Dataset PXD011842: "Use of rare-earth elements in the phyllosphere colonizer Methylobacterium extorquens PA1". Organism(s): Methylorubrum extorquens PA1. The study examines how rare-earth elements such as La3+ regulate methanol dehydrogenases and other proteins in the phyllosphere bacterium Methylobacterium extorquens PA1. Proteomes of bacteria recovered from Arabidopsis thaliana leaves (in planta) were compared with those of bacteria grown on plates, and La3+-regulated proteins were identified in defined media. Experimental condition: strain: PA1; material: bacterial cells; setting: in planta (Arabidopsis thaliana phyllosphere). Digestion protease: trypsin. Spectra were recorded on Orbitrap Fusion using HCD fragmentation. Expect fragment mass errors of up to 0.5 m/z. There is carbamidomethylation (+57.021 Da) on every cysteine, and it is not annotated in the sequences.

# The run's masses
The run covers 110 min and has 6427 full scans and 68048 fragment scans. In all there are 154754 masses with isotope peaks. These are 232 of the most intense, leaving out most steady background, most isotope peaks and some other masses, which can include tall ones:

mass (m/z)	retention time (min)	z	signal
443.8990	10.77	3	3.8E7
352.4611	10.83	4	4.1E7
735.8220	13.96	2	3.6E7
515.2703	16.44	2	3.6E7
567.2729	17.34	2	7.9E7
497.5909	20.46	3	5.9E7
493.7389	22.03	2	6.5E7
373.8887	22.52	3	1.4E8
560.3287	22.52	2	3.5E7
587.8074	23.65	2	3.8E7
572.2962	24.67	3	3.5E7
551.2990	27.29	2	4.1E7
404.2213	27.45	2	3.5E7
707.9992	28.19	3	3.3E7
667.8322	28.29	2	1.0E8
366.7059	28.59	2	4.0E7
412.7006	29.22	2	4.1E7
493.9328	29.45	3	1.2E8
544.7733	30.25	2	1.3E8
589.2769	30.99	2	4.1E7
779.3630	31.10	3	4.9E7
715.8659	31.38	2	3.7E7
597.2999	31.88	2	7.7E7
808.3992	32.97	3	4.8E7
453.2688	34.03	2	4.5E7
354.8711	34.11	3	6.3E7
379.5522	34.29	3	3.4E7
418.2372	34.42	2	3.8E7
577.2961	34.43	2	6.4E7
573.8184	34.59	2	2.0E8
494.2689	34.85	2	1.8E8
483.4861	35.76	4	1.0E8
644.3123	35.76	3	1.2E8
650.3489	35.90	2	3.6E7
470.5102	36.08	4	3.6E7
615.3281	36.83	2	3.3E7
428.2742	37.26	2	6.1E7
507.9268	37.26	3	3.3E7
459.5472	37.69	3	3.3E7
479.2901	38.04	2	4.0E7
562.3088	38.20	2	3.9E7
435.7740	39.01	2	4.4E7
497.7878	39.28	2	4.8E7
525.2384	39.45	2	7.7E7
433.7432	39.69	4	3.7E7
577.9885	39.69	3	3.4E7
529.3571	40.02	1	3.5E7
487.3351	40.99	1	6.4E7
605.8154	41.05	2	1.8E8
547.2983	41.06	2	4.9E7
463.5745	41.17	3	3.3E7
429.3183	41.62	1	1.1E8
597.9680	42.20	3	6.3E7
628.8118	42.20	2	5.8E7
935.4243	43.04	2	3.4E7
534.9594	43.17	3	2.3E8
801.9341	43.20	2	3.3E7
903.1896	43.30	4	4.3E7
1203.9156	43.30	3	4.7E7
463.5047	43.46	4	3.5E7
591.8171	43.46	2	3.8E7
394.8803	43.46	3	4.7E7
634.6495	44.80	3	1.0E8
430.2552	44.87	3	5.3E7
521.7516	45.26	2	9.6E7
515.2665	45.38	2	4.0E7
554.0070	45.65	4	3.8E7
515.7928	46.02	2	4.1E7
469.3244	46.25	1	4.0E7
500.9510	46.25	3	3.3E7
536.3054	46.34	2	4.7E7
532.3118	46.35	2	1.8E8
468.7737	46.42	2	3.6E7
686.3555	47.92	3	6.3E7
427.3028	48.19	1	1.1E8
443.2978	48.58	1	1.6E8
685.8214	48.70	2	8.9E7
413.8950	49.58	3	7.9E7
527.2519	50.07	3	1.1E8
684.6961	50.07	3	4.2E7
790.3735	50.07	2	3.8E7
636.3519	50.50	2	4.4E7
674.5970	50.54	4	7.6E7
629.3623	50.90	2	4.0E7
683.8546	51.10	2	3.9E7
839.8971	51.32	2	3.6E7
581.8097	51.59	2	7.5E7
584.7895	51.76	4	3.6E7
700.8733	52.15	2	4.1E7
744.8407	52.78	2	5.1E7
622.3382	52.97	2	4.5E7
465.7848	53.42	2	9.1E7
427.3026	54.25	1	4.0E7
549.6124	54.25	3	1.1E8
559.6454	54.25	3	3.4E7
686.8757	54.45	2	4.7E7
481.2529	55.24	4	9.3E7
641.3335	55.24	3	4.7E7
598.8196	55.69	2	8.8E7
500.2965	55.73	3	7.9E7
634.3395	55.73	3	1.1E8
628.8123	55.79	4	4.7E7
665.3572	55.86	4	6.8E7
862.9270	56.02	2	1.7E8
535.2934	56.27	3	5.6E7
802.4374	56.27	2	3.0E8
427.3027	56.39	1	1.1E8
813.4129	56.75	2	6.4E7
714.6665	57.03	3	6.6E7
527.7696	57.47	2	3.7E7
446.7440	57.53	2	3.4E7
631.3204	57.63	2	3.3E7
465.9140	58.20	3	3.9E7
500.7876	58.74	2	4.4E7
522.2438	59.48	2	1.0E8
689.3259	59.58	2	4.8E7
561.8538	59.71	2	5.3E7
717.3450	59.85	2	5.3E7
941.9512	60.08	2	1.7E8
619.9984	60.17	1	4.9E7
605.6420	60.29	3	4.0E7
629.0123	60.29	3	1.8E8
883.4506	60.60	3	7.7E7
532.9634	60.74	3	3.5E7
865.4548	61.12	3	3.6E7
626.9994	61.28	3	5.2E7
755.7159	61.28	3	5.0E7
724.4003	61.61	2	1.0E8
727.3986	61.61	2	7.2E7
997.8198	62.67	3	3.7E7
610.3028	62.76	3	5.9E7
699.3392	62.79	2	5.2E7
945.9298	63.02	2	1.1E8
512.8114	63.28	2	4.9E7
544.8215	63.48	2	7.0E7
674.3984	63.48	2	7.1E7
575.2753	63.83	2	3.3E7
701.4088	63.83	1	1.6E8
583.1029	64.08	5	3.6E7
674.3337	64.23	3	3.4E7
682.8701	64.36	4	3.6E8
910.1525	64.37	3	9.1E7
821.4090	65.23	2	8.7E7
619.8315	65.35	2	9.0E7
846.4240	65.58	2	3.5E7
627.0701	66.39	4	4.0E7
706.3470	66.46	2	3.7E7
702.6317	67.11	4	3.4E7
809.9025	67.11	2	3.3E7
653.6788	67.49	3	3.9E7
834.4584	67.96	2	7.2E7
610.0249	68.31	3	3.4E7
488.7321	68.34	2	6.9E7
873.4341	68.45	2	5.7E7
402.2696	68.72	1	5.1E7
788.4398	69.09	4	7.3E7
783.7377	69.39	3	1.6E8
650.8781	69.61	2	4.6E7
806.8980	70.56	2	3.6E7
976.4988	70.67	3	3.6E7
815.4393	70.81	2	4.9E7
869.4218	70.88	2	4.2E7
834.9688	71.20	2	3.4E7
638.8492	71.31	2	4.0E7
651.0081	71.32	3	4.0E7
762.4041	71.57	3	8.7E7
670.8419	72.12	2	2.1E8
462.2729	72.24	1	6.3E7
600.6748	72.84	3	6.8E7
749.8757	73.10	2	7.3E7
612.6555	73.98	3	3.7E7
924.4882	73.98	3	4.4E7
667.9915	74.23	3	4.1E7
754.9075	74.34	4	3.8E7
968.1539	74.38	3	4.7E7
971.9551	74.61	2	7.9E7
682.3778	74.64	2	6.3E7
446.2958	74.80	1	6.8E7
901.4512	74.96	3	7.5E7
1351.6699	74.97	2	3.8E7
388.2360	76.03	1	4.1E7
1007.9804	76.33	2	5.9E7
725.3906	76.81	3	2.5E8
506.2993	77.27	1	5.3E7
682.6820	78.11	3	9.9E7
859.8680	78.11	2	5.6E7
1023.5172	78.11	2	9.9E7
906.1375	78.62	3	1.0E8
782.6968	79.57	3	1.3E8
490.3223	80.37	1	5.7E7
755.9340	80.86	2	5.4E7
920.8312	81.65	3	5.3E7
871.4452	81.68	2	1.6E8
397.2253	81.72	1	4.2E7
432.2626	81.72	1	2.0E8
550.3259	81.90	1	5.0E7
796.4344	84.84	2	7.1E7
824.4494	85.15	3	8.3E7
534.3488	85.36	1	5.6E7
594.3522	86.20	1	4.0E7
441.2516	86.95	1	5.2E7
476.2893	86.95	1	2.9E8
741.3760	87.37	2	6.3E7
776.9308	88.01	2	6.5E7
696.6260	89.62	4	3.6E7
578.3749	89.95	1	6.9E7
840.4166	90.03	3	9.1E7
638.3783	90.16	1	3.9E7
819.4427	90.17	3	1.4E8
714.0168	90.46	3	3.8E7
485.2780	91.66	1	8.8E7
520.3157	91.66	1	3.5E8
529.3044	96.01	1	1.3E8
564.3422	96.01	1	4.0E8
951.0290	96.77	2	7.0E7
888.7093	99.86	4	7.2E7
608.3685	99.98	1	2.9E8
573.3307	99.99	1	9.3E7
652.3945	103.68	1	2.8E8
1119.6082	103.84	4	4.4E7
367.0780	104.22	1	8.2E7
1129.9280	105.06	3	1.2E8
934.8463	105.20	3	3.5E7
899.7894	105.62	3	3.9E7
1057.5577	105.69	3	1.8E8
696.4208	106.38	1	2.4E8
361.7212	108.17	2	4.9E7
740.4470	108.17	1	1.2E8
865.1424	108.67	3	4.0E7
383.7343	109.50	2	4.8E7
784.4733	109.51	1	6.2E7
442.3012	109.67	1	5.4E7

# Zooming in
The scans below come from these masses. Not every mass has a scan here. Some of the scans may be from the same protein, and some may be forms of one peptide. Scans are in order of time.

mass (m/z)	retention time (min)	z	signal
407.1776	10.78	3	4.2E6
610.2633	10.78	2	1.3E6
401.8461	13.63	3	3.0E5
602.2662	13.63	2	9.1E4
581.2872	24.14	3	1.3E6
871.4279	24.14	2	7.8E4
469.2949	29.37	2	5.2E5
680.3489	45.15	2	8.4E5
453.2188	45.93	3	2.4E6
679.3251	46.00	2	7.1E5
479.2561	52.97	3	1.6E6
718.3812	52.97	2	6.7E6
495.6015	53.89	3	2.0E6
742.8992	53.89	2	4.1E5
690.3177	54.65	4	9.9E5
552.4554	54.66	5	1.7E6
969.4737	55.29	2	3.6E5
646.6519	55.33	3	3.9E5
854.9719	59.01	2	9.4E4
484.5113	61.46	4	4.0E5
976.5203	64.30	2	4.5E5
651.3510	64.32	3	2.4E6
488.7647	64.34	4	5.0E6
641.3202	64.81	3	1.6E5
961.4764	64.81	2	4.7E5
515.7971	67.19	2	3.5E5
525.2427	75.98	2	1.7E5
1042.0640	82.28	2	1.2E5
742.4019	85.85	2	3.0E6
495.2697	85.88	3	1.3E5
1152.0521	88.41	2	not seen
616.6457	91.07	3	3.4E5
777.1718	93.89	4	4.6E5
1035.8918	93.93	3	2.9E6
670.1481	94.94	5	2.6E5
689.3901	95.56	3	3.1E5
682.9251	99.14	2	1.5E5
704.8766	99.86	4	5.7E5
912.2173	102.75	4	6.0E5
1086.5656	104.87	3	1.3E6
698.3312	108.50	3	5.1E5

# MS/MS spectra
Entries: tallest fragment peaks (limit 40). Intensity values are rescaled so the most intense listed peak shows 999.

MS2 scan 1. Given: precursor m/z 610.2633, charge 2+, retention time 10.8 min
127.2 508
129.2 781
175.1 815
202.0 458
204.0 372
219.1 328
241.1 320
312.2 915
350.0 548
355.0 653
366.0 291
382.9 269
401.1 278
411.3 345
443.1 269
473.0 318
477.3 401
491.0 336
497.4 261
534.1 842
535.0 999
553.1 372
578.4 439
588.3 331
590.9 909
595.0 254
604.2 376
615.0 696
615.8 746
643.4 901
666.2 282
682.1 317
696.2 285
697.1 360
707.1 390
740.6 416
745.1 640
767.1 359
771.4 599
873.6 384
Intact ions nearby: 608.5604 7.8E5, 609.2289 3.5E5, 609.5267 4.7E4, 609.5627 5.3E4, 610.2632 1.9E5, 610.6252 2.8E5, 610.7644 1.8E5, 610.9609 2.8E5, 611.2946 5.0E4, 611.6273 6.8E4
Marked peaks: {"175.1": "y1", "312.2": "y2", "643.4": "y5", "771.4": "y6", "219.1": "b2", "350.0": "b3"}
Putative IDs:
  AM(+15.99)MVQSEDHR, probable
From: Serine--glyoxylate aminotransferase (KEC54_10185, A0AAX3WMZ9, Methylorubrum extorquens)

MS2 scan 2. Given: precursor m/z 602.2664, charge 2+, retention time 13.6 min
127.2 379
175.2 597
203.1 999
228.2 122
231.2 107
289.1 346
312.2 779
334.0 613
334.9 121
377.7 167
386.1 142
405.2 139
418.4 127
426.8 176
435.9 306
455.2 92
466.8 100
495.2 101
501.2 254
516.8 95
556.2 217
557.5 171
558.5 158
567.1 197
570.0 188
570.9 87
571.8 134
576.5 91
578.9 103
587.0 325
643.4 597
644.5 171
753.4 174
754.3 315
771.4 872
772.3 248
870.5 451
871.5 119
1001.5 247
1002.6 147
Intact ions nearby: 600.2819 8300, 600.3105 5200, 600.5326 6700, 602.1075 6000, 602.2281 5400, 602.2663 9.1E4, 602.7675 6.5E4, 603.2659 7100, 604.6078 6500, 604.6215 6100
Against scan 1, this peptide measures about 15.99 Da lighter. Recurring here: that scan's y2, y5 and y6. Shifted by that mass: that scan's b2 to 203.1, b3 to 334.0.
Marked peaks: {"312.2": "y2", "556.2": "y4", "643.4": "y5", "771.4": "y6", "386.1": "y6 2+", "870.5": "y7", "435.9": "y7 2+", "1001.5": "y8", "501.2": "y8 2+", "567.1": "y9 2+", "203.1": "b2", "334.0": "b3", "753.4": "y6-H2O", "405.2": "a4", "175.2": "y1 or a2", "644.5": "y5 isotope", "772.3": "y6 isotope", "871.5": "y7 isotope", "1002.6": "y8 isotope"}
Putative IDs:
  AMMVQSEDHR, confident
From: Serine--glyoxylate aminotransferase (KEC54_10185, A0AAX3WMZ9, Methylorubrum extorquens)

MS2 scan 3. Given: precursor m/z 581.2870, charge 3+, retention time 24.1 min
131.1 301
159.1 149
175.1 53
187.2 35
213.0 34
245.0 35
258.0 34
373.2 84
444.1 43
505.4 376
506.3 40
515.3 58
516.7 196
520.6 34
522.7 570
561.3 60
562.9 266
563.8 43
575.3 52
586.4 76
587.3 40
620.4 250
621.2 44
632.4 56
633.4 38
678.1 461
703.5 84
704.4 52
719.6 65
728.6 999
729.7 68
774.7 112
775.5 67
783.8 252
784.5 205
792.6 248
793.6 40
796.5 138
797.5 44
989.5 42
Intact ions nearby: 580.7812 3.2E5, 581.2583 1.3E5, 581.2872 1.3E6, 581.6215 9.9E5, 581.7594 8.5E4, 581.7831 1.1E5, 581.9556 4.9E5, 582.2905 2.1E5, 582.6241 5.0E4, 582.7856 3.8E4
Marked peaks: {"175.1": "y1", "373.2": "y3", "187.2": "y3 2+", "515.3": "y5", "586.4": "y6", "796.5": "y8", "505.4": "y10 2+", "562.9": "y11 2+", "620.4": "y12 2+", "678.1": "y13 2+", "728.6": "y14 2+", "792.6": "y15 2+", "159.1": "b2", "784.5": "b16 2+", "719.6": "y14-H2O 2+", "131.1": "a2", "575.3": "precursor-H2O 3+", "587.3": "y6 isotope", "797.5": "y8 isotope"}
Putative IDs:
  SAQTDDDGRPLAAAPTR, confident
From: Lipoprotein (KEC54_17305, A0A1P8QSJ1, Methylorubrum extorquens)

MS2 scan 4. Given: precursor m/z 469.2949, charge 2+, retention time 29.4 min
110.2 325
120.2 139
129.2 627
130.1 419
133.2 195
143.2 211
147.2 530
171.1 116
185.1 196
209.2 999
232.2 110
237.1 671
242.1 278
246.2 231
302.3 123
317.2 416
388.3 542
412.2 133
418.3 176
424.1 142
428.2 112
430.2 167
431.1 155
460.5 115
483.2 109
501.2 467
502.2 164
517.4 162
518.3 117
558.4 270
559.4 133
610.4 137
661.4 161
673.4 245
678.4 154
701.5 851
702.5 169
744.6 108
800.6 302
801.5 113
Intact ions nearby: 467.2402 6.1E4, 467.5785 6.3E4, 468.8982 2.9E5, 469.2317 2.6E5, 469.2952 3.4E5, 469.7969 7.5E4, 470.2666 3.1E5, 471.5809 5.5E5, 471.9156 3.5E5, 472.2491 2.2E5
Marked peaks: {"147.2": "y1", "317.2": "y3", "418.3": "y4", "517.4": "y5", "701.5": "y7", "800.6": "y8", "237.1": "b2", "678.4": "b7", "129.2": "y1-H2O", "242.1": "y2-H2O", "209.2": "a2", "460.5": "precursor-H2O 2+", "702.5": "y7 isotope", "801.5": "y8 isotope"}
Putative IDs:
  HVALVTGLK, confident
From: SDR family oxidoreductase (KEC54_22295, A0AAX3WGC9, Methylorubrum extorquens)

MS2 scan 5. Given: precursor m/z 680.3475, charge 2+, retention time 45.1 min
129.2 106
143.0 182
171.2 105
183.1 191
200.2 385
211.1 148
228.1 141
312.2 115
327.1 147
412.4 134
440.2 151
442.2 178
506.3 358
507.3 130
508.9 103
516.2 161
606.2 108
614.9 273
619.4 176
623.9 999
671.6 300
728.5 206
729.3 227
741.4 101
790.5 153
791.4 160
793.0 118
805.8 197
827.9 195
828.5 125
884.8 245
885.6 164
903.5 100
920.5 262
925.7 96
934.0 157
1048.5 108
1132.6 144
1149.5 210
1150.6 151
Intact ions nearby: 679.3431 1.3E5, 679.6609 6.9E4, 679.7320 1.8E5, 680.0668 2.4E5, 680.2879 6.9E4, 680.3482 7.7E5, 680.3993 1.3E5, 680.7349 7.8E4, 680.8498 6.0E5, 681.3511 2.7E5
Marked peaks: {"506.3": "y4", "619.4": "y5", "920.5": "y8", "1048.5": "y9", "1149.5": "y10", "623.9": "y11 2+", "211.1": "b2", "312.2": "b3", "440.2": "b4", "741.4": "b7", "903.5": "y8-NH3", "1132.6": "y10-NH3", "183.1": "a2", "412.4": "a4", "671.6": "precursor-H2O 2+", "507.3": "y4 isotope", "1150.6": "y10 isotope"}
Putative IDs:
  IPTQDGEIPAYR, confident
From: Carboxymethylenebutenolidase (Mchl_2140, B7KXB3, Methylorubrum extorquens)

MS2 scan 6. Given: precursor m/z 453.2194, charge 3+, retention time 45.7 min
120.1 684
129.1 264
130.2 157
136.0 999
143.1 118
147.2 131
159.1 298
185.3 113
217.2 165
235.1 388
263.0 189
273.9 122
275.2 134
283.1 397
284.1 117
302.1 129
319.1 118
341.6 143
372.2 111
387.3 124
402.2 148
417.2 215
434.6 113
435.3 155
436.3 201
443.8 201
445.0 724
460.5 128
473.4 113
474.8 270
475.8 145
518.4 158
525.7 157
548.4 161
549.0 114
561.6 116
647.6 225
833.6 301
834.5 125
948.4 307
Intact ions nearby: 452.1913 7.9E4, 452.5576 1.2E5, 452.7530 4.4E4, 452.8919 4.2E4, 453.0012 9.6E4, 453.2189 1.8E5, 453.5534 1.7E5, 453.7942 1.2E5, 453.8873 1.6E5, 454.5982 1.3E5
Marked peaks: {"147.2": "y1", "275.2": "y2", "518.4": "y4", "647.6": "y5", "833.6": "y6", "417.2": "y6 2+", "948.4": "y7", "474.8": "y7 2+", "548.4": "y8 2+", "129.1": "y1-H2O", "235.1": "a2", "120.1": "immonium F", "136.0": "immonium Y", "159.1": "immonium W", "834.5": "y6 isotope"}
Putative IDs:
  VYFDWEDQKK, confident
From: Serine--glyoxylate aminotransferase (KEC54_10185, A0AAX3WMZ9, Methylorubrum extorquens)

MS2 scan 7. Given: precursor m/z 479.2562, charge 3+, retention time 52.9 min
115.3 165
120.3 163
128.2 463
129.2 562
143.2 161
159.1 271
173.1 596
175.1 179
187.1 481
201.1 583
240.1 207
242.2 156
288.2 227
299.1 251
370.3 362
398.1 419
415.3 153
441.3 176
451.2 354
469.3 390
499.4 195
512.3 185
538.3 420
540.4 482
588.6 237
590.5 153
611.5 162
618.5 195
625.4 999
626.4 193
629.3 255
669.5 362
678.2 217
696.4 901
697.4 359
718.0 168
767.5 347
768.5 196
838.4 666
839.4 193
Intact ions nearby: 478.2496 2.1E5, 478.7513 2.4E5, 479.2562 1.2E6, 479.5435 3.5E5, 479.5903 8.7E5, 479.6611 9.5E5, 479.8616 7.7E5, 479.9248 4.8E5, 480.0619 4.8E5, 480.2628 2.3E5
Marked peaks: {"175.1": "y1", "288.2": "y2", "451.2": "y3", "538.3": "y4", "625.4": "y5", "696.4": "y6", "767.5": "y7", "838.4": "y8", "469.3": "y9 2+", "618.5": "y13 2+", "201.1": "b2", "499.4": "b6", "173.1": "a2", "626.4": "y5 isotope", "697.4": "y6 isotope", "768.5": "y7 isotope", "839.4": "y8 isotope"}
Putative IDs:
  VTPGSGVAAASSYLR, confident
From: Serine--glyoxylate aminotransferase (KEC54_10185, A0AAX3WMZ9, Methylorubrum extorquens)

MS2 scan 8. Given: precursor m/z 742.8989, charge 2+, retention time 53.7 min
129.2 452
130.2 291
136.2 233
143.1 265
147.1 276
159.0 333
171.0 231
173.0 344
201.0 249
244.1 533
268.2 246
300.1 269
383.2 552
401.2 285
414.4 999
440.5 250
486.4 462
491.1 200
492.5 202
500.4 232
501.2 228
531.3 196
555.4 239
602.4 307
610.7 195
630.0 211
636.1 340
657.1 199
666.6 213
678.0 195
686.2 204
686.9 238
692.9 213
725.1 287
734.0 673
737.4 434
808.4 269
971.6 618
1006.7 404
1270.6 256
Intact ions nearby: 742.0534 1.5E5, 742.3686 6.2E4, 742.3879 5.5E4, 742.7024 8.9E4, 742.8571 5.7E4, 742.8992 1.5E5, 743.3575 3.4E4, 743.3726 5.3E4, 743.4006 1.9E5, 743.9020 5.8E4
Marked peaks: {"147.1": "y1", "414.4": "y4", "737.4": "y7", "808.4": "y8", "971.6": "y9", "1270.6": "y11", "636.1": "y11 2+", "686.2": "y12 2+", "401.2": "b3", "129.2": "y1-H2O", "300.1": "y3-NH3", "383.2": "b3-H2O", "486.4": "y9 2+ or a4", "734.0": "precursor-H2O 2+", "136.2": "immonium Y", "159.0": "immonium W"}
Putative IDs:
  ITWLYAAHN(+0.98)PAVK, probable
From: Carboxymethylenebutenolidase (Mchl_2140, B7KXB3, Methylorubrum extorquens)

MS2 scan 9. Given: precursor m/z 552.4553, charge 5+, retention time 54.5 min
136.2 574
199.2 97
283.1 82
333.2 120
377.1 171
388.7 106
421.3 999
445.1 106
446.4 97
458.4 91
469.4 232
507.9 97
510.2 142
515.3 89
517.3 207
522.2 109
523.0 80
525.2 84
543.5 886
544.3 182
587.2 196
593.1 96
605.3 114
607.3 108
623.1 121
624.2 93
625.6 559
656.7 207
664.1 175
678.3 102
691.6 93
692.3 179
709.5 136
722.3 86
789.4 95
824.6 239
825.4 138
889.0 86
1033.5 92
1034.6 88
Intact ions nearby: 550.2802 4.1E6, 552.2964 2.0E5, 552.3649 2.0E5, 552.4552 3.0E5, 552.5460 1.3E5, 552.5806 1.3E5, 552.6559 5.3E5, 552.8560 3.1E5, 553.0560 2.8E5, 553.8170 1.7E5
Marked peaks: {"522.2": "y4", "678.3": "y5", "421.3": "y6 2+", "692.3": "y11 2+", "824.6": "y14 2+", "889.0": "y15 2+", "593.1": "y15 3+", "625.6": "y16 3+", "377.1": "b3", "623.1": "b5", "722.3": "b6", "605.3": "b5-H2O", "136.2": "immonium Y"}
Putative IDs:
  TCDFVVYPEAGHAFHADYRPSYR, confident
From: Carboxymethylenebutenolidase (Mchl_2140, B7KXB3, Methylorubrum extorquens)

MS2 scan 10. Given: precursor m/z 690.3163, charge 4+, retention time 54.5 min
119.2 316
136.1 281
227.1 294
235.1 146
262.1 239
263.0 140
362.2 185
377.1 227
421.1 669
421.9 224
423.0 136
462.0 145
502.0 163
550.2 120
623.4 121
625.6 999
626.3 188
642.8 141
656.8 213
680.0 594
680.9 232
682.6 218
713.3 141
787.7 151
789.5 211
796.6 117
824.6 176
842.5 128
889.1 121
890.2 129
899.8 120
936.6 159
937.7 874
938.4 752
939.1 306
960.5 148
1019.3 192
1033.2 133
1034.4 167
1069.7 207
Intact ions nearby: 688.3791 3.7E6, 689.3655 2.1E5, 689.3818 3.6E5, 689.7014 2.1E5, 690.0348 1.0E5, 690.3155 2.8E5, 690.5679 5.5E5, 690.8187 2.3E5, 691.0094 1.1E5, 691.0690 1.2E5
The same neutral mass as scan 9, at another charge and at about the same time. Recurring here: that scan's b3, b5, y6 2+, y14 2+, y15 2+ and y16 3+.
Marked peaks: {"421.1": "y6 2+", "824.6": "y14 2+", "550.2": "y14 3+", "889.1": "y15 2+", "937.7": "y16 2+", "625.6": "y16 3+", "1019.3": "y17 2+", "262.1": "b2", "377.1": "b3", "623.4": "b5", "938.4": "y7-H2O", "680.0": "y17 3+ or b12-H2O 2+", "136.1": "immonium Y"}
Putative IDs:
  TCDFVVYPEAGHAFHADYRPSYR, confident
From: Carboxymethylenebutenolidase (Mchl_2140, B7KXB3, Methylorubrum extorquens)

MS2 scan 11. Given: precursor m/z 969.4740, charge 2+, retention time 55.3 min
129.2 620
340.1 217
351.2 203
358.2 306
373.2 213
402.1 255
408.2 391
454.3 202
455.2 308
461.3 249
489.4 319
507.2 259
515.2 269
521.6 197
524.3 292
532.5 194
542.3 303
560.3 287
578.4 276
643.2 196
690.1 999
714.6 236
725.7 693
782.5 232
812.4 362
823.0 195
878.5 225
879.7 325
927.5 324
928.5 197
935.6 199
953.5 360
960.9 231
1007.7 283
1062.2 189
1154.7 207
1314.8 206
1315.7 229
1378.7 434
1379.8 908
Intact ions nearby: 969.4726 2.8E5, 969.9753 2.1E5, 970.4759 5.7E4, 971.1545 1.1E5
Marked peaks: {"351.2": "y3", "408.2": "y4", "578.4": "y6", "878.5": "y10", "1378.7": "y15", "690.1": "y15 2+", "725.7": "y16 2+", "489.4": "b6", "560.3": "b7", "358.2": "b5-H2O", "542.3": "b7-H2O", "461.3": "a6"}
Putative IDs:
  SSSGGLAPQM(+15.99)GAGGSVGLGGKF, probable
From: Lipoprotein (KEC54_17305, A0A1P8QSJ1, Methylorubrum extorquens)

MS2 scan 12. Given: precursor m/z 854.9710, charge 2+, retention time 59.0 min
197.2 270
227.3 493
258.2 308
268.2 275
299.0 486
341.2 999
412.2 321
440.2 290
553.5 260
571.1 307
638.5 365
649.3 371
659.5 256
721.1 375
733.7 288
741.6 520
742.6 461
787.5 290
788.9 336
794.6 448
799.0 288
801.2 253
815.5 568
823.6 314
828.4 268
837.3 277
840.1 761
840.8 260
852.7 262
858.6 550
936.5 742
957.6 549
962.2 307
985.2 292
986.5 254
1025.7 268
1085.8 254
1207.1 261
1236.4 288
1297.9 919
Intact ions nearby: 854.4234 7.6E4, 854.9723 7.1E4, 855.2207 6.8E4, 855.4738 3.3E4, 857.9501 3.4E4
Marked peaks: {"659.5": "y6", "787.5": "y8", "858.6": "y9", "957.6": "y10", "1085.8": "y12", "1297.9": "y14", "649.3": "y14 2+", "227.3": "b2", "341.2": "b3", "412.2": "b4"}
Putative IDs:
  LLNAPDGAVAGAVAVNTR, probable
From: Fumarate reductase/succinate dehydrogenase flavoprotein subunit (BK022_04375, A0A1S1P3R5, Methylorubrum extorquens)

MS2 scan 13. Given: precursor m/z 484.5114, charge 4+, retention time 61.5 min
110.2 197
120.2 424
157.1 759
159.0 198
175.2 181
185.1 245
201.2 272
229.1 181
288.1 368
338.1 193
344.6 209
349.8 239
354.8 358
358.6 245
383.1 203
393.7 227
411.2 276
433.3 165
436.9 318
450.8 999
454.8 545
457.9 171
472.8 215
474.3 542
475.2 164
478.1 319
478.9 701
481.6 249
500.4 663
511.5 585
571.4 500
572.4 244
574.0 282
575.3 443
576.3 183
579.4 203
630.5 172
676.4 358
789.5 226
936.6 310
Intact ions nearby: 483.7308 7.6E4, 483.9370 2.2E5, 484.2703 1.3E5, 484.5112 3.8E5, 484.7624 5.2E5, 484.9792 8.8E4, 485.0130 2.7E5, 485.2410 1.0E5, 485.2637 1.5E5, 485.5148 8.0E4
Marked peaks: {"175.2": "y1", "288.1": "y2", "474.3": "y3", "575.3": "y4", "789.5": "y6", "936.6": "y7", "185.1": "b2", "579.4": "b6", "450.8": "b9 2+", "500.4": "b10 2+", "574.0": "b11 2+", "383.1": "b11 3+", "157.1": "a2 or y1-H2O", "630.5": "y10 2+ or b12 2+", "676.4": "y5 or b7", "110.2": "immonium H", "120.2": "immonium F", "159.0": "immonium W", "475.2": "y3 isotope", "576.3": "y4 isotope"}
Putative IDs:
  ALEGHAPSHVFLTTWLR, confident
From: SDR family oxidoreductase (KEC54_22295, A0AAX3WGC9, Methylorubrum extorquens)

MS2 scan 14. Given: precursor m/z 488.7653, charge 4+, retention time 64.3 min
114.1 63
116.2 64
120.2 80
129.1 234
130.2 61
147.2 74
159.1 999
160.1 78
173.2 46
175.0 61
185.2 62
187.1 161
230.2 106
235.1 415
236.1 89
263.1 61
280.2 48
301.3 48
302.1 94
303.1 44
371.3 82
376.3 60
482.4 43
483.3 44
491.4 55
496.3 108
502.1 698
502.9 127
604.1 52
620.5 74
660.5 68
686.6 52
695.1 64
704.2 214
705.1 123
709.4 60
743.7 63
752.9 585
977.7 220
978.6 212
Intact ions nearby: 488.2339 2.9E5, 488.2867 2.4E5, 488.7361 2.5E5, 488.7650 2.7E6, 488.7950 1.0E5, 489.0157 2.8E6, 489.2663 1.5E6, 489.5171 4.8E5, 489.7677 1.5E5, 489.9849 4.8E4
Marked peaks: {"147.2": "y1", "376.3": "y3", "491.4": "y4", "620.5": "y5", "977.7": "y8", "604.1": "y10 2+", "660.5": "y11 2+", "704.2": "y12 2+", "502.1": "y13 3+", "187.1": "b2", "302.1": "b3", "129.1": "y1-H2O", "695.1": "y12-H2O 2+", "159.1": "a2", "120.2": "immonium F"}
Putative IDs:
  SVDFPSLTKPLFEDTKK, confident
From: Serine--glyoxylate aminotransferase (KEC54_10185, A0AAX3WMZ9, Methylorubrum extorquens)

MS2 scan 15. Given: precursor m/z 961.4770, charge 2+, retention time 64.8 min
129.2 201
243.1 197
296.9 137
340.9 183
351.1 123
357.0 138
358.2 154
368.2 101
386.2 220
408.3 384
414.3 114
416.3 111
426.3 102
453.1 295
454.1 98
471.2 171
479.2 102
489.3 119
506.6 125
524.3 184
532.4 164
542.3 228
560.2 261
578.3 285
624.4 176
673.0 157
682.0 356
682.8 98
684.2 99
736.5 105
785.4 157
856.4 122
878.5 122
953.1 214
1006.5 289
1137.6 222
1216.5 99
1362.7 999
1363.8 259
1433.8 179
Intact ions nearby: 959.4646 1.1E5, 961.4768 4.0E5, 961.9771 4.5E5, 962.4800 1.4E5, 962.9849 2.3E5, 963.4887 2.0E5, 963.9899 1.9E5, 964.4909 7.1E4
Against scan 11, the neutral mass is about 15.99 Da lighter. Shared peaks include scan 11's b6, b7, y3, y4, y6 and y10. Shifted by that mass, divided by the ion's charge: that scan's y15 to 1362.7, y15 2+ to 682.0.
Marked peaks: {"351.1": "y3", "408.3": "y4", "578.3": "y6", "878.5": "y10", "1006.5": "y12", "1137.6": "y13", "1362.7": "y15", "682.0": "y15 2+", "1433.8": "y16", "489.3": "b6", "560.2": "b7", "785.4": "b9", "624.4": "y14-H2O 2+", "673.0": "y15-H2O 2+", "358.2": "b5-H2O", "471.2": "b6-H2O", "542.3": "b7-H2O", "532.4": "a7", "1363.8": "y15 isotope"}
Putative IDs:
  SSSGGLAPQMGAGGSVGLGGKF, probable
From: Lipoprotein (KEC54_17305, A0A1P8QSJ1, Methylorubrum extorquens)

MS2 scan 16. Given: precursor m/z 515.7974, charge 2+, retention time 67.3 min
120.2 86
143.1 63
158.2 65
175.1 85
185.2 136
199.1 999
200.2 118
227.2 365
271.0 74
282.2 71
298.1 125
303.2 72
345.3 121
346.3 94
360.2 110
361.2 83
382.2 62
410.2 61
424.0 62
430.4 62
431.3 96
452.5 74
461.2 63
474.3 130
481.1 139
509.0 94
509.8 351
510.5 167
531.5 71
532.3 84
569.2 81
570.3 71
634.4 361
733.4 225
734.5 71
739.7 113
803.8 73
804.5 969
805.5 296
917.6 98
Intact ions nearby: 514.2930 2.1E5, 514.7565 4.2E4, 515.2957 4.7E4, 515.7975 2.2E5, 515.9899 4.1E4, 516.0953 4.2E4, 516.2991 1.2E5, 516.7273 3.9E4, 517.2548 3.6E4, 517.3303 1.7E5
Marked peaks: {"175.1": "y1", "474.3": "y3", "634.4": "y4", "733.4": "y5", "804.5": "y6", "917.6": "y7", "227.2": "b2", "298.1": "b3", "158.2": "y1-NH3", "199.1": "a2", "734.5": "y5 isotope", "805.5": "y6 isotope"}
Putative IDs:
  IIAVCIWR, confident
From: Uncharacterized protein (TK0001_4918, A0A2N9AW06, Methylorubrum extorquens)

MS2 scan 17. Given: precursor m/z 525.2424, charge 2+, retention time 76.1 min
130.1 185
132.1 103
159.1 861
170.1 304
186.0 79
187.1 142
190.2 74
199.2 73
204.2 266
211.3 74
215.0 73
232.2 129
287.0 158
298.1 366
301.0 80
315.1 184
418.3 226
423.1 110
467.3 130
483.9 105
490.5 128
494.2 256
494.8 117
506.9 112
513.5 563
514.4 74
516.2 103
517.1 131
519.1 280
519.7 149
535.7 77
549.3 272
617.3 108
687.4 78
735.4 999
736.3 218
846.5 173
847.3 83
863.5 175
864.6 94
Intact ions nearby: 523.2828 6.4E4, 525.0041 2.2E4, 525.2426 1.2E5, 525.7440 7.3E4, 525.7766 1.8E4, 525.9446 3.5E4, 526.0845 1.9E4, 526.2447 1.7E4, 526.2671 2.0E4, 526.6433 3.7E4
Marked peaks: {"232.2": "y2", "418.3": "y3", "549.3": "y4", "735.4": "y5", "863.5": "y6", "315.1": "b2", "215.0": "y2-NH3", "846.5": "y6-NH3", "298.1": "b2-NH3", "287.0": "a2", "516.2": "precursor-H2O 2+", "736.3": "y5 isotope", "847.3": "y6-NH3 isotope", "864.6": "y6 isotope"}
Putative IDs:
  WQWMWGR, confident
From: SDR family oxidoreductase (KEC54_22295, A0AAX3WGC9, Methylorubrum extorquens)

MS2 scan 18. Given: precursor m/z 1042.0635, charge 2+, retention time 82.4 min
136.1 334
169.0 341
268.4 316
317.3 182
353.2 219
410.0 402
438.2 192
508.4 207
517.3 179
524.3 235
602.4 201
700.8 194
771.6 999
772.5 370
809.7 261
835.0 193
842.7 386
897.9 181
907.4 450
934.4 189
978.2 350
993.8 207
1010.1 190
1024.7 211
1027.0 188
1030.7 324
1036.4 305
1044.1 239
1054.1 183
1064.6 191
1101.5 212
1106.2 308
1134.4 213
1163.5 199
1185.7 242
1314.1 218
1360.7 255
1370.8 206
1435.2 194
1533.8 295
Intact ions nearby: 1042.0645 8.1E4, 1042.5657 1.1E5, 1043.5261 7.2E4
Marked peaks: {"169.0": "b2", "268.4": "b3", "438.2": "b5", "353.2": "a4", "771.6": "y7 or b8", "136.1": "immonium Y"}
Putative IDs:
  APVLGLYGGADQGIPVATIDR, possible
From: Carboxymethylenebutenolidase (Mchl_2140, B7KXB3, Methylorubrum extorquens), if the peptide is right

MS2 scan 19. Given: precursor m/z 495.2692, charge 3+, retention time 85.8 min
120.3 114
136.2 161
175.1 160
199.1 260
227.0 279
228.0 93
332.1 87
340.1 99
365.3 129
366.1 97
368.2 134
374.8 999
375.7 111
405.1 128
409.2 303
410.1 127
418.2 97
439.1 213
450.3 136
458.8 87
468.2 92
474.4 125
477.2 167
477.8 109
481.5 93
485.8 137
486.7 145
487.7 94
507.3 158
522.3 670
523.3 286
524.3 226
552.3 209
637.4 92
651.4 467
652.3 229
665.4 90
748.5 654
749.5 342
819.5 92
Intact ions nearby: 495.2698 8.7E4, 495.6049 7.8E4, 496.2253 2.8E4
Marked peaks: {"175.1": "y1", "409.2": "y3", "522.3": "y4", "651.4": "y5", "748.5": "y6", "374.8": "y6 2+", "819.5": "y7", "552.3": "b5", "665.4": "b6", "136.2": "immonium Y", "523.3": "y4 isotope", "652.3": "y5 isotope", "749.5": "y6 isotope"}
Putative IDs:
  LGYFALAPELYAR, confident
From: Carboxymethylenebutenolidase (Mchl_2140, B7KXB3, Methylorubrum extorquens)

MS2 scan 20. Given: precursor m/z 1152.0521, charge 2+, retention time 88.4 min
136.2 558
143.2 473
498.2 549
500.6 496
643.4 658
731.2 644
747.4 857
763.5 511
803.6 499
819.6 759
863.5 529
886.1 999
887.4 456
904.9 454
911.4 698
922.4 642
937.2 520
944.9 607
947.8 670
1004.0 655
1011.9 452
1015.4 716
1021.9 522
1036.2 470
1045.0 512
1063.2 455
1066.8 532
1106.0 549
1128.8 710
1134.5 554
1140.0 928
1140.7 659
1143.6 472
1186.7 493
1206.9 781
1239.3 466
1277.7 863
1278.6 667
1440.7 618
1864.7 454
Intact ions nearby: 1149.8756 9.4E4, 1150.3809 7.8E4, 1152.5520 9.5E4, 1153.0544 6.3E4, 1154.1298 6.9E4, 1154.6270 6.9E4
Marked peaks: {"763.5": "y7", "1206.9": "y11", "1277.7": "y12", "1440.7": "y13", "1864.7": "y16", "863.5": "b7", "136.2": "immonium Y", "1278.6": "y12 isotope"}
Putative IDs:
  LPVENFYYAQEDAVFEAAAR, probable
From: SDR family oxidoreductase (KEC54_22295, A0AAX3WGC9, Methylorubrum extorquens)

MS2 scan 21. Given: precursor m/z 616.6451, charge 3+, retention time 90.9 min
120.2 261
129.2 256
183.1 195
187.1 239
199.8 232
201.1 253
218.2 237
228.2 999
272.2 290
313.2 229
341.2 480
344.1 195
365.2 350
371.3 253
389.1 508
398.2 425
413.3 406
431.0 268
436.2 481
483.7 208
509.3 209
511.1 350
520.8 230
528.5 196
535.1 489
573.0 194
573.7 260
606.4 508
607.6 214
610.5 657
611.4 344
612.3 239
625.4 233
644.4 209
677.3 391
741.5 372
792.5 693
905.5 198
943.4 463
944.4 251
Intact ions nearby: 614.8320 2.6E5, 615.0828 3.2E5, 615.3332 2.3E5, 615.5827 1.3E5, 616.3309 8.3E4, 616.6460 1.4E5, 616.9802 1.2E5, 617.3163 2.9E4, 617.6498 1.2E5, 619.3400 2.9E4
Marked peaks: {"218.2": "y2", "365.2": "y3", "436.2": "y4", "535.1": "y5", "606.4": "y6", "677.3": "y7", "792.5": "y8", "905.5": "y9", "741.5": "b7", "371.3": "b7 2+", "943.4": "b9", "129.2": "y1-H2O", "201.1": "y2-NH3", "511.1": "y10 2+ or b5", "120.2": "immonium F", "944.4": "b9 isotope"}
Putative IDs:
  VPDAQVMSDLDAAVAFAK, confident
From: Carboxymethylenebutenolidase (Mchl_2140, B7KXB3, Methylorubrum extorquens)

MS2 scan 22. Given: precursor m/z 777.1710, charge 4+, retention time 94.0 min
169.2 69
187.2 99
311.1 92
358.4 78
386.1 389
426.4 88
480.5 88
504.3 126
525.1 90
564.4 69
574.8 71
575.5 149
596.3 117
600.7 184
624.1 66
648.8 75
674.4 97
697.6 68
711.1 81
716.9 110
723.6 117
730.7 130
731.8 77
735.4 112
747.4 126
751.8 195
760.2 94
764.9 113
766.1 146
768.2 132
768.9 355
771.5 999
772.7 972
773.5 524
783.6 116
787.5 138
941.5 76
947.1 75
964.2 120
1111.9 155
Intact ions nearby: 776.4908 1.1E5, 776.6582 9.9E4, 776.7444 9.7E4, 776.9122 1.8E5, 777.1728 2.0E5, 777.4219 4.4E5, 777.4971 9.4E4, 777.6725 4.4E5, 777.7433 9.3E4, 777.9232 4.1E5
Marked peaks: {"504.3": "y4", "575.5": "y5", "674.4": "y6", "771.5": "y7", "941.5": "y9", "311.1": "b3", "426.4": "b4", "525.1": "b5", "596.3": "b6", "787.5": "b16 2+", "1111.9": "b23 2+", "386.1": "y7 2+ or y3-NH3"}
Putative IDs:
  NPVDVAADLKAPVLGLYGGADQGIPVATIDR, probable
From: Carboxymethylenebutenolidase (Mchl_2140, B7KXB3, Methylorubrum extorquens)

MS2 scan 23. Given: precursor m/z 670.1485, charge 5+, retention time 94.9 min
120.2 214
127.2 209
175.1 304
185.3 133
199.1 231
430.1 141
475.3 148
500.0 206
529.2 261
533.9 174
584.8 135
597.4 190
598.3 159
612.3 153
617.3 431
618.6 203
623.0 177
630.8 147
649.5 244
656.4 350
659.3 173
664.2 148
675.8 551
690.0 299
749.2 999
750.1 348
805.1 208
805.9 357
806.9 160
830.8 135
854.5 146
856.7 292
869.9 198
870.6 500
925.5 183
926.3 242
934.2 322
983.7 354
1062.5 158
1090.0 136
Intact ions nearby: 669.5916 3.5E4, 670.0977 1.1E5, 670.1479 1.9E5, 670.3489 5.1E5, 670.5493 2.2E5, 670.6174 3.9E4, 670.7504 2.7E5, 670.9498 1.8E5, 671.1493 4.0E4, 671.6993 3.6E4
Marked peaks: {"175.1": "y1", "597.4": "y9 2+", "675.8": "y11 2+", "749.2": "y12 2+", "805.9": "y13 2+", "934.2": "y15 2+", "623.0": "y15 3+", "983.7": "y16 2+", "656.4": "y16 3+", "1090.0": "y18 2+", "830.8": "y21 3+", "805.1": "b16 2+", "926.3": "b18 2+", "659.3": "y5-H2O", "869.9": "y14 2+ or b17 2+", "120.2": "immonium F"}
Putative IDs:
  AMPAEGGPFPTILVVQEIFGVHEHIKDVCR, probable
From: Carboxymethylenebutenolidase (Mchl_2140, B7KXB3, Methylorubrum extorquens)

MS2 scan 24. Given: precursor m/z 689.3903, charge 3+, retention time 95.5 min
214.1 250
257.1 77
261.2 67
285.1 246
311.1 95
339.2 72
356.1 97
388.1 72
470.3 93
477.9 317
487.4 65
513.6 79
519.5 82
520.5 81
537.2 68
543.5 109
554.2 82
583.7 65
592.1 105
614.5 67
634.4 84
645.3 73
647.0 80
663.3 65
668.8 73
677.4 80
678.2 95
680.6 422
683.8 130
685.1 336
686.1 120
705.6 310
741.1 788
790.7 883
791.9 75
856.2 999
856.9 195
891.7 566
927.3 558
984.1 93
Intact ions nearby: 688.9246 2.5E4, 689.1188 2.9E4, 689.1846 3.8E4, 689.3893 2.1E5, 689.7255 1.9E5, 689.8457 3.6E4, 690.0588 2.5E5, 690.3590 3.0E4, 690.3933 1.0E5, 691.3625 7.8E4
Marked peaks: {"614.5": "y6", "477.9": "y9 2+", "592.1": "y11 2+", "705.6": "y13 2+", "741.1": "y14 2+", "790.7": "y15 2+", "856.2": "y16 2+", "891.7": "y17 2+", "927.3": "y18 2+", "984.1": "y19 2+", "214.1": "b2", "285.1": "b3", "356.1": "b4", "487.4": "b5", "339.2": "b4-NH3", "470.3": "b5-NH3", "257.1": "a3"}
Putative IDs:
  VNAAMVANLLDALRPAASLR, confident
From: SDR family oxidoreductase (KEC54_22295, A0AAX3WGC9, Methylorubrum extorquens)

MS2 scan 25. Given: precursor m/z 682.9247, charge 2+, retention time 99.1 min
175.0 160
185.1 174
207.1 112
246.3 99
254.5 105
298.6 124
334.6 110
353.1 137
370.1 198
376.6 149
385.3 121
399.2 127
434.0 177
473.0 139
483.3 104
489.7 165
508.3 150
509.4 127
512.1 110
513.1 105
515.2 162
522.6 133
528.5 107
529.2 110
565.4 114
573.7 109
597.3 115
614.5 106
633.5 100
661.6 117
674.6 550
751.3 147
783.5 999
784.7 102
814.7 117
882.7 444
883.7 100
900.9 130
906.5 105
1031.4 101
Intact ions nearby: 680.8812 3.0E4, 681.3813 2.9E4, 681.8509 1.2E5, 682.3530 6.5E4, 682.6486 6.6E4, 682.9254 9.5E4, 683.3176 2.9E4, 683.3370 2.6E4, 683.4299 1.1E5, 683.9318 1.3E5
Marked peaks: {"175.0": "y1", "783.5": "y6", "882.7": "y7", "185.1": "b2", "370.1": "b4", "483.3": "b5", "353.1": "b4-NH3", "565.4": "b6-NH3", "784.7": "y6 isotope", "883.7": "y7 isotope"}
Putative IDs:
  ALANLVPVILWR, probable
From: Blue-light-activated histidine kinase (KEC54_00310, A0AAX3WF68, Methylorubrum extorquens)

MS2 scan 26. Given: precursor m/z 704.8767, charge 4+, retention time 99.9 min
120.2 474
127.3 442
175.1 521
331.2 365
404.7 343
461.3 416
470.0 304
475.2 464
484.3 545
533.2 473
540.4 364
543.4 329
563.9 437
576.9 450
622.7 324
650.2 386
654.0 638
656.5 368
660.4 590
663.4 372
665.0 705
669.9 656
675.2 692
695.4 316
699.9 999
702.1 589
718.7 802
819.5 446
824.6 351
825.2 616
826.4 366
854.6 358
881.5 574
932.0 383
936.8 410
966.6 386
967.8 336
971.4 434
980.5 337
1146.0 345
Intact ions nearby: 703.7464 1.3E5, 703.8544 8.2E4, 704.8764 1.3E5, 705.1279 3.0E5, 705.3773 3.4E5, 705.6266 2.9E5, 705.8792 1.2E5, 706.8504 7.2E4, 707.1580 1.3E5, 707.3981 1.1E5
Marked peaks: {"663.4": "y5", "819.5": "y7", "966.6": "y8", "824.6": "y14 2+", "980.5": "y17 2+", "654.0": "y17 3+", "1146.0": "b22 2+", "175.1": "a2", "120.2": "immonium F"}
Putative IDs:
  AMPAEGGPFPTILVVQEIFGVHEHIK, probable
From: Carboxymethylenebutenolidase (Mchl_2140, B7KXB3, Methylorubrum extorquens)

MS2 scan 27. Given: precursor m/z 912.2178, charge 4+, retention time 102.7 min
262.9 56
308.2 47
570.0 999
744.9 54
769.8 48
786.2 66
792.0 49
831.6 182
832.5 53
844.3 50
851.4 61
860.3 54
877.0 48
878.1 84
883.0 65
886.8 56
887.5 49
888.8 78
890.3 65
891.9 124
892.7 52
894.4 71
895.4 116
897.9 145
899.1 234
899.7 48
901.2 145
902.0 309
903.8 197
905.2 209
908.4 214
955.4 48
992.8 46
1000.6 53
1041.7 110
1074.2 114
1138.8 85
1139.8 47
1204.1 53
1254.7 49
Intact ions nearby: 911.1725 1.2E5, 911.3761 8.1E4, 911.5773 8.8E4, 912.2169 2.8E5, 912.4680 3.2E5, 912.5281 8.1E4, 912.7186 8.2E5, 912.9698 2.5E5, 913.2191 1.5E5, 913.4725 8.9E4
Marked peaks: {"831.6": "y7", "1041.7": "y9", "1138.8": "y10", "570.0": "y10 2+", "897.9": "y23 3+", "955.4": "b7", "1000.6": "b16 2+", "1074.2": "b17 2+", "1204.1": "b19 2+", "1254.7": "b20 2+", "832.5": "y7 isotope", "1139.8": "y10 isotope"}
Putative IDs:
  VYFDWEDQKKQNPTGYFPYTPPLPLLYGLR, probable
From: Serine--glyoxylate aminotransferase (KEC54_10185, A0AAX3WMZ9, Methylorubrum extorquens)

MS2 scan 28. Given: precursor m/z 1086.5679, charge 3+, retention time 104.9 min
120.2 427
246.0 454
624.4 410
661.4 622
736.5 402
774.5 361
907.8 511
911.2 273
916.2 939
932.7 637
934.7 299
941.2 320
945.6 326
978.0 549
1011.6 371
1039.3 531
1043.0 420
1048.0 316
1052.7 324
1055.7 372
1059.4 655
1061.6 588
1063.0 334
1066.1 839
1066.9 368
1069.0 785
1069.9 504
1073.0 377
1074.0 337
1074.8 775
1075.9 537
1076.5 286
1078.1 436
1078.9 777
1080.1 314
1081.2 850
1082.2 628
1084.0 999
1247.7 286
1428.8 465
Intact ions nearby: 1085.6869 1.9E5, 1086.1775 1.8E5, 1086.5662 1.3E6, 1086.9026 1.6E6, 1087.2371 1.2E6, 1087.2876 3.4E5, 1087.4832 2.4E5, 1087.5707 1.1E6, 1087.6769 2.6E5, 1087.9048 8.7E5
Marked peaks: {"246.0": "y2", "661.4": "y6", "774.5": "y7", "932.7": "y9", "1061.6": "y10", "1247.7": "y11", "624.4": "y11 2+", "916.2": "y18 2+", "120.2": "immonium F"}
Putative IDs:
  KVFGSTEGTIFLFPASGTGIWESALSNTLAR, probable
From: Serine--glyoxylate aminotransferase (KEC54_10185, A0AAX3WMZ9, Methylorubrum extorquens)

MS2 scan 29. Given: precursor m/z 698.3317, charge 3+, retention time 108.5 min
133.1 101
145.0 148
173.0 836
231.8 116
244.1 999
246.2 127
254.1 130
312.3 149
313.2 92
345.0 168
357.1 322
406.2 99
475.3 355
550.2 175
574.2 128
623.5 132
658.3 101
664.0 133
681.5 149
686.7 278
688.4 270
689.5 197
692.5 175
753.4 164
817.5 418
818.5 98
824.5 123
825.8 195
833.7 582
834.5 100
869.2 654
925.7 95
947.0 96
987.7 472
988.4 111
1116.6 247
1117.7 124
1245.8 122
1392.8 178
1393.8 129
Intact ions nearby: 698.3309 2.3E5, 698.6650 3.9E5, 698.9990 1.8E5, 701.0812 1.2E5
Marked peaks: {"312.3": "y2", "475.3": "y3", "688.4": "y5", "345.0": "y5 2+", "817.5": "y6", "987.7": "y8", "1116.6": "y9", "1245.8": "y10", "623.5": "y10 2+", "1392.8": "y11", "753.4": "y12 2+", "833.7": "y13 2+", "869.2": "y14 2+", "925.7": "y15 2+", "173.0": "b1", "244.1": "b2", "357.1": "b3", "824.5": "y13-H2O 2+", "145.0": "a1", "692.5": "precursor-H2O 3+", "818.5": "y6 isotope", "1117.7": "y9 isotope", "1393.8": "y11 isotope"}
Putative IDs:
  (+43.01)-EALACLFEEGLENVYHR, probable
From: Serine--glyoxylate aminotransferase (KEC54_10185, A0AAX3WMZ9, Methylorubrum extorquens)

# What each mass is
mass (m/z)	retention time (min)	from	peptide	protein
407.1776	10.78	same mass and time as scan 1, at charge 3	AM(+15.99)MVQSEDHR	Serine--glyoxylate aminotransferase (A0AAX3WMZ9)
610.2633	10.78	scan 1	AM(+15.99)MVQSEDHR	Serine--glyoxylate aminotransferase (A0AAX3WMZ9)
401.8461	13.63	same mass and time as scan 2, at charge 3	AMMVQSEDHR	Serine--glyoxylate aminotransferase (A0AAX3WMZ9)
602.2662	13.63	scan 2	AMMVQSEDHR	Serine--glyoxylate aminotransferase (A0AAX3WMZ9)
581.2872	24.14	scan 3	SAQTDDDGRPLAAAPTR	Lipoprotein (A0A1P8QSJ1)
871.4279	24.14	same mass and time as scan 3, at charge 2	SAQTDDDGRPLAAAPTR	Lipoprotein (A0A1P8QSJ1)
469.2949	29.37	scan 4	HVALVTGLK	SDR family oxidoreductase (A0AAX3WGC9)
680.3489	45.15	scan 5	IPTQDGEIPAYR	Carboxymethylenebutenolidase (B7KXB3)
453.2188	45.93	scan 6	VYFDWEDQKK	Serine--glyoxylate aminotransferase (A0AAX3WMZ9)
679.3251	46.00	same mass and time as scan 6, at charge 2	VYFDWEDQKK	Serine--glyoxylate aminotransferase (A0AAX3WMZ9)
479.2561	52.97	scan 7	VTPGSGVAAASSYLR	Serine--glyoxylate aminotransferase (A0AAX3WMZ9)
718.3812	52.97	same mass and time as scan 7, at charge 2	VTPGSGVAAASSYLR	Serine--glyoxylate aminotransferase (A0AAX3WMZ9)
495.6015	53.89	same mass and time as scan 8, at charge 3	ITWLYAAHN(+0.98)PAVK	Carboxymethylenebutenolidase (B7KXB3)
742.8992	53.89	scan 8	ITWLYAAHN(+0.98)PAVK	Carboxymethylenebutenolidase (B7KXB3)
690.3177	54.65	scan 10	TCDFVVYPEAGHAFHADYRPSYR	Carboxymethylenebutenolidase (B7KXB3)
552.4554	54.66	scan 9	TCDFVVYPEAGHAFHADYRPSYR	Carboxymethylenebutenolidase (B7KXB3)
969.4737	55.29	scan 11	SSSGGLAPQM(+15.99)GAGGSVGLGGKF	Lipoprotein (A0A1P8QSJ1)
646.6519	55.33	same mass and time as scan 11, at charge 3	SSSGGLAPQM(+15.99)GAGGSVGLGGKF	Lipoprotein (A0A1P8QSJ1)
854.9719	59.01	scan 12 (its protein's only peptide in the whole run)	LLNAPDGAVAGAVAVNTR	Fumarate reductase/succinate dehydrogenase flavoprotein subunit (A0A1S1P3R5) (rests on one peptide)
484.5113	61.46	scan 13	ALEGHAPSHVFLTTWLR	SDR family oxidoreductase (A0AAX3WGC9)
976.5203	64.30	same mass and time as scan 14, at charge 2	SVDFPSLTKPLFEDTKK	Serine--glyoxylate aminotransferase (A0AAX3WMZ9)
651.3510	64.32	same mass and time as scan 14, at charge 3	SVDFPSLTKPLFEDTKK	Serine--glyoxylate aminotransferase (A0AAX3WMZ9)
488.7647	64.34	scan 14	SVDFPSLTKPLFEDTKK	Serine--glyoxylate aminotransferase (A0AAX3WMZ9)
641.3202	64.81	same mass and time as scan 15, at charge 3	SSSGGLAPQMGAGGSVGLGGKF	Lipoprotein (A0A1P8QSJ1)
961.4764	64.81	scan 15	SSSGGLAPQMGAGGSVGLGGKF	Lipoprotein (A0A1P8QSJ1)
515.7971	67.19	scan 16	IIAVCIWR	Uncharacterized protein (A0A2N9AW06)
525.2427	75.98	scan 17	WQWMWGR	SDR family oxidoreductase (A0AAX3WGC9)
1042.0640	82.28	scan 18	APVLGLYGGADQGIPVATIDR (uncertain)	Carboxymethylenebutenolidase (B7KXB3), if the peptide is right
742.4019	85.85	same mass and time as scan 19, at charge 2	LGYFALAPELYAR	Carboxymethylenebutenolidase (B7KXB3)
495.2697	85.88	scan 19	LGYFALAPELYAR	Carboxymethylenebutenolidase (B7KXB3)
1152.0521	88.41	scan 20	LPVENFYYAQEDAVFEAAAR	SDR family oxidoreductase (A0AAX3WGC9)
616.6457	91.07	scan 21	VPDAQVMSDLDAAVAFAK	Carboxymethylenebutenolidase (B7KXB3)
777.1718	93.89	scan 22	NPVDVAADLKAPVLGLYGGADQGIPVATIDR	Carboxymethylenebutenolidase (B7KXB3)
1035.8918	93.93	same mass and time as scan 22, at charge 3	NPVDVAADLKAPVLGLYGGADQGIPVATIDR	Carboxymethylenebutenolidase (B7KXB3)
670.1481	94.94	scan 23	AMPAEGGPFPTILVVQEIFGVHEHIKDVCR	Carboxymethylenebutenolidase (B7KXB3)
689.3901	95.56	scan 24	VNAAMVANLLDALRPAASLR	SDR family oxidoreductase (A0AAX3WGC9)
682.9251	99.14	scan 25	ALANLVPVILWR	Blue-light-activated histidine kinase (A0AAX3WF68)
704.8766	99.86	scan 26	AMPAEGGPFPTILVVQEIFGVHEHIK	Carboxymethylenebutenolidase (B7KXB3)
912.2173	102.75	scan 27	VYFDWEDQKKQNPTGYFPYTPPLPLLYGLR	Serine--glyoxylate aminotransferase (A0AAX3WMZ9)
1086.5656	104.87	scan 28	KVFGSTEGTIFLFPASGTGIWESALSNTLAR	Serine--glyoxylate aminotransferase (A0AAX3WMZ9)
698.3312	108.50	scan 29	(+43.01)-EALACLFEEGLENVYHR	Serine--glyoxylate aminotransferase (A0AAX3WMZ9)

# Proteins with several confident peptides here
- Scans 1, 2, 6, 7, 14, 27, 28 and 29: 7 peptides of Serine--glyoxylate aminotransferase (KEC54_10185, A0AAX3WMZ9, Methylorubrum extorquens). These scans cover residues 27-83, 235-281 and 381-395 of its 402 residues.
- Scans 3, 11 and 15: 2 peptides of Lipoprotein (KEC54_17305, A0A1P8QSJ1, Methylorubrum extorquens). These scans cover residues 52-68 and 103-124 of its 124 residues.
- Scans 4, 13, 17, 20 and 24: 5 peptides of SDR family oxidoreductase (KEC54_22295, A0AAX3WGC9, Methylorubrum extorquens). These scans cover residues 58-74, 84-112, 138-157 and 248-254 of its 353 residues.
- Scans 5, 8, 9, 10, 19, 21, 22, 23 and 26: 8 peptides of Carboxymethylenebutenolidase (Mchl_2140, B7KXB3, Methylorubrum extorquens). These scans cover residues 58-99, 104-116, 137-154, 175-187, 207-237 and 248-270 of its 291 residues. Scan 18 may belong here too.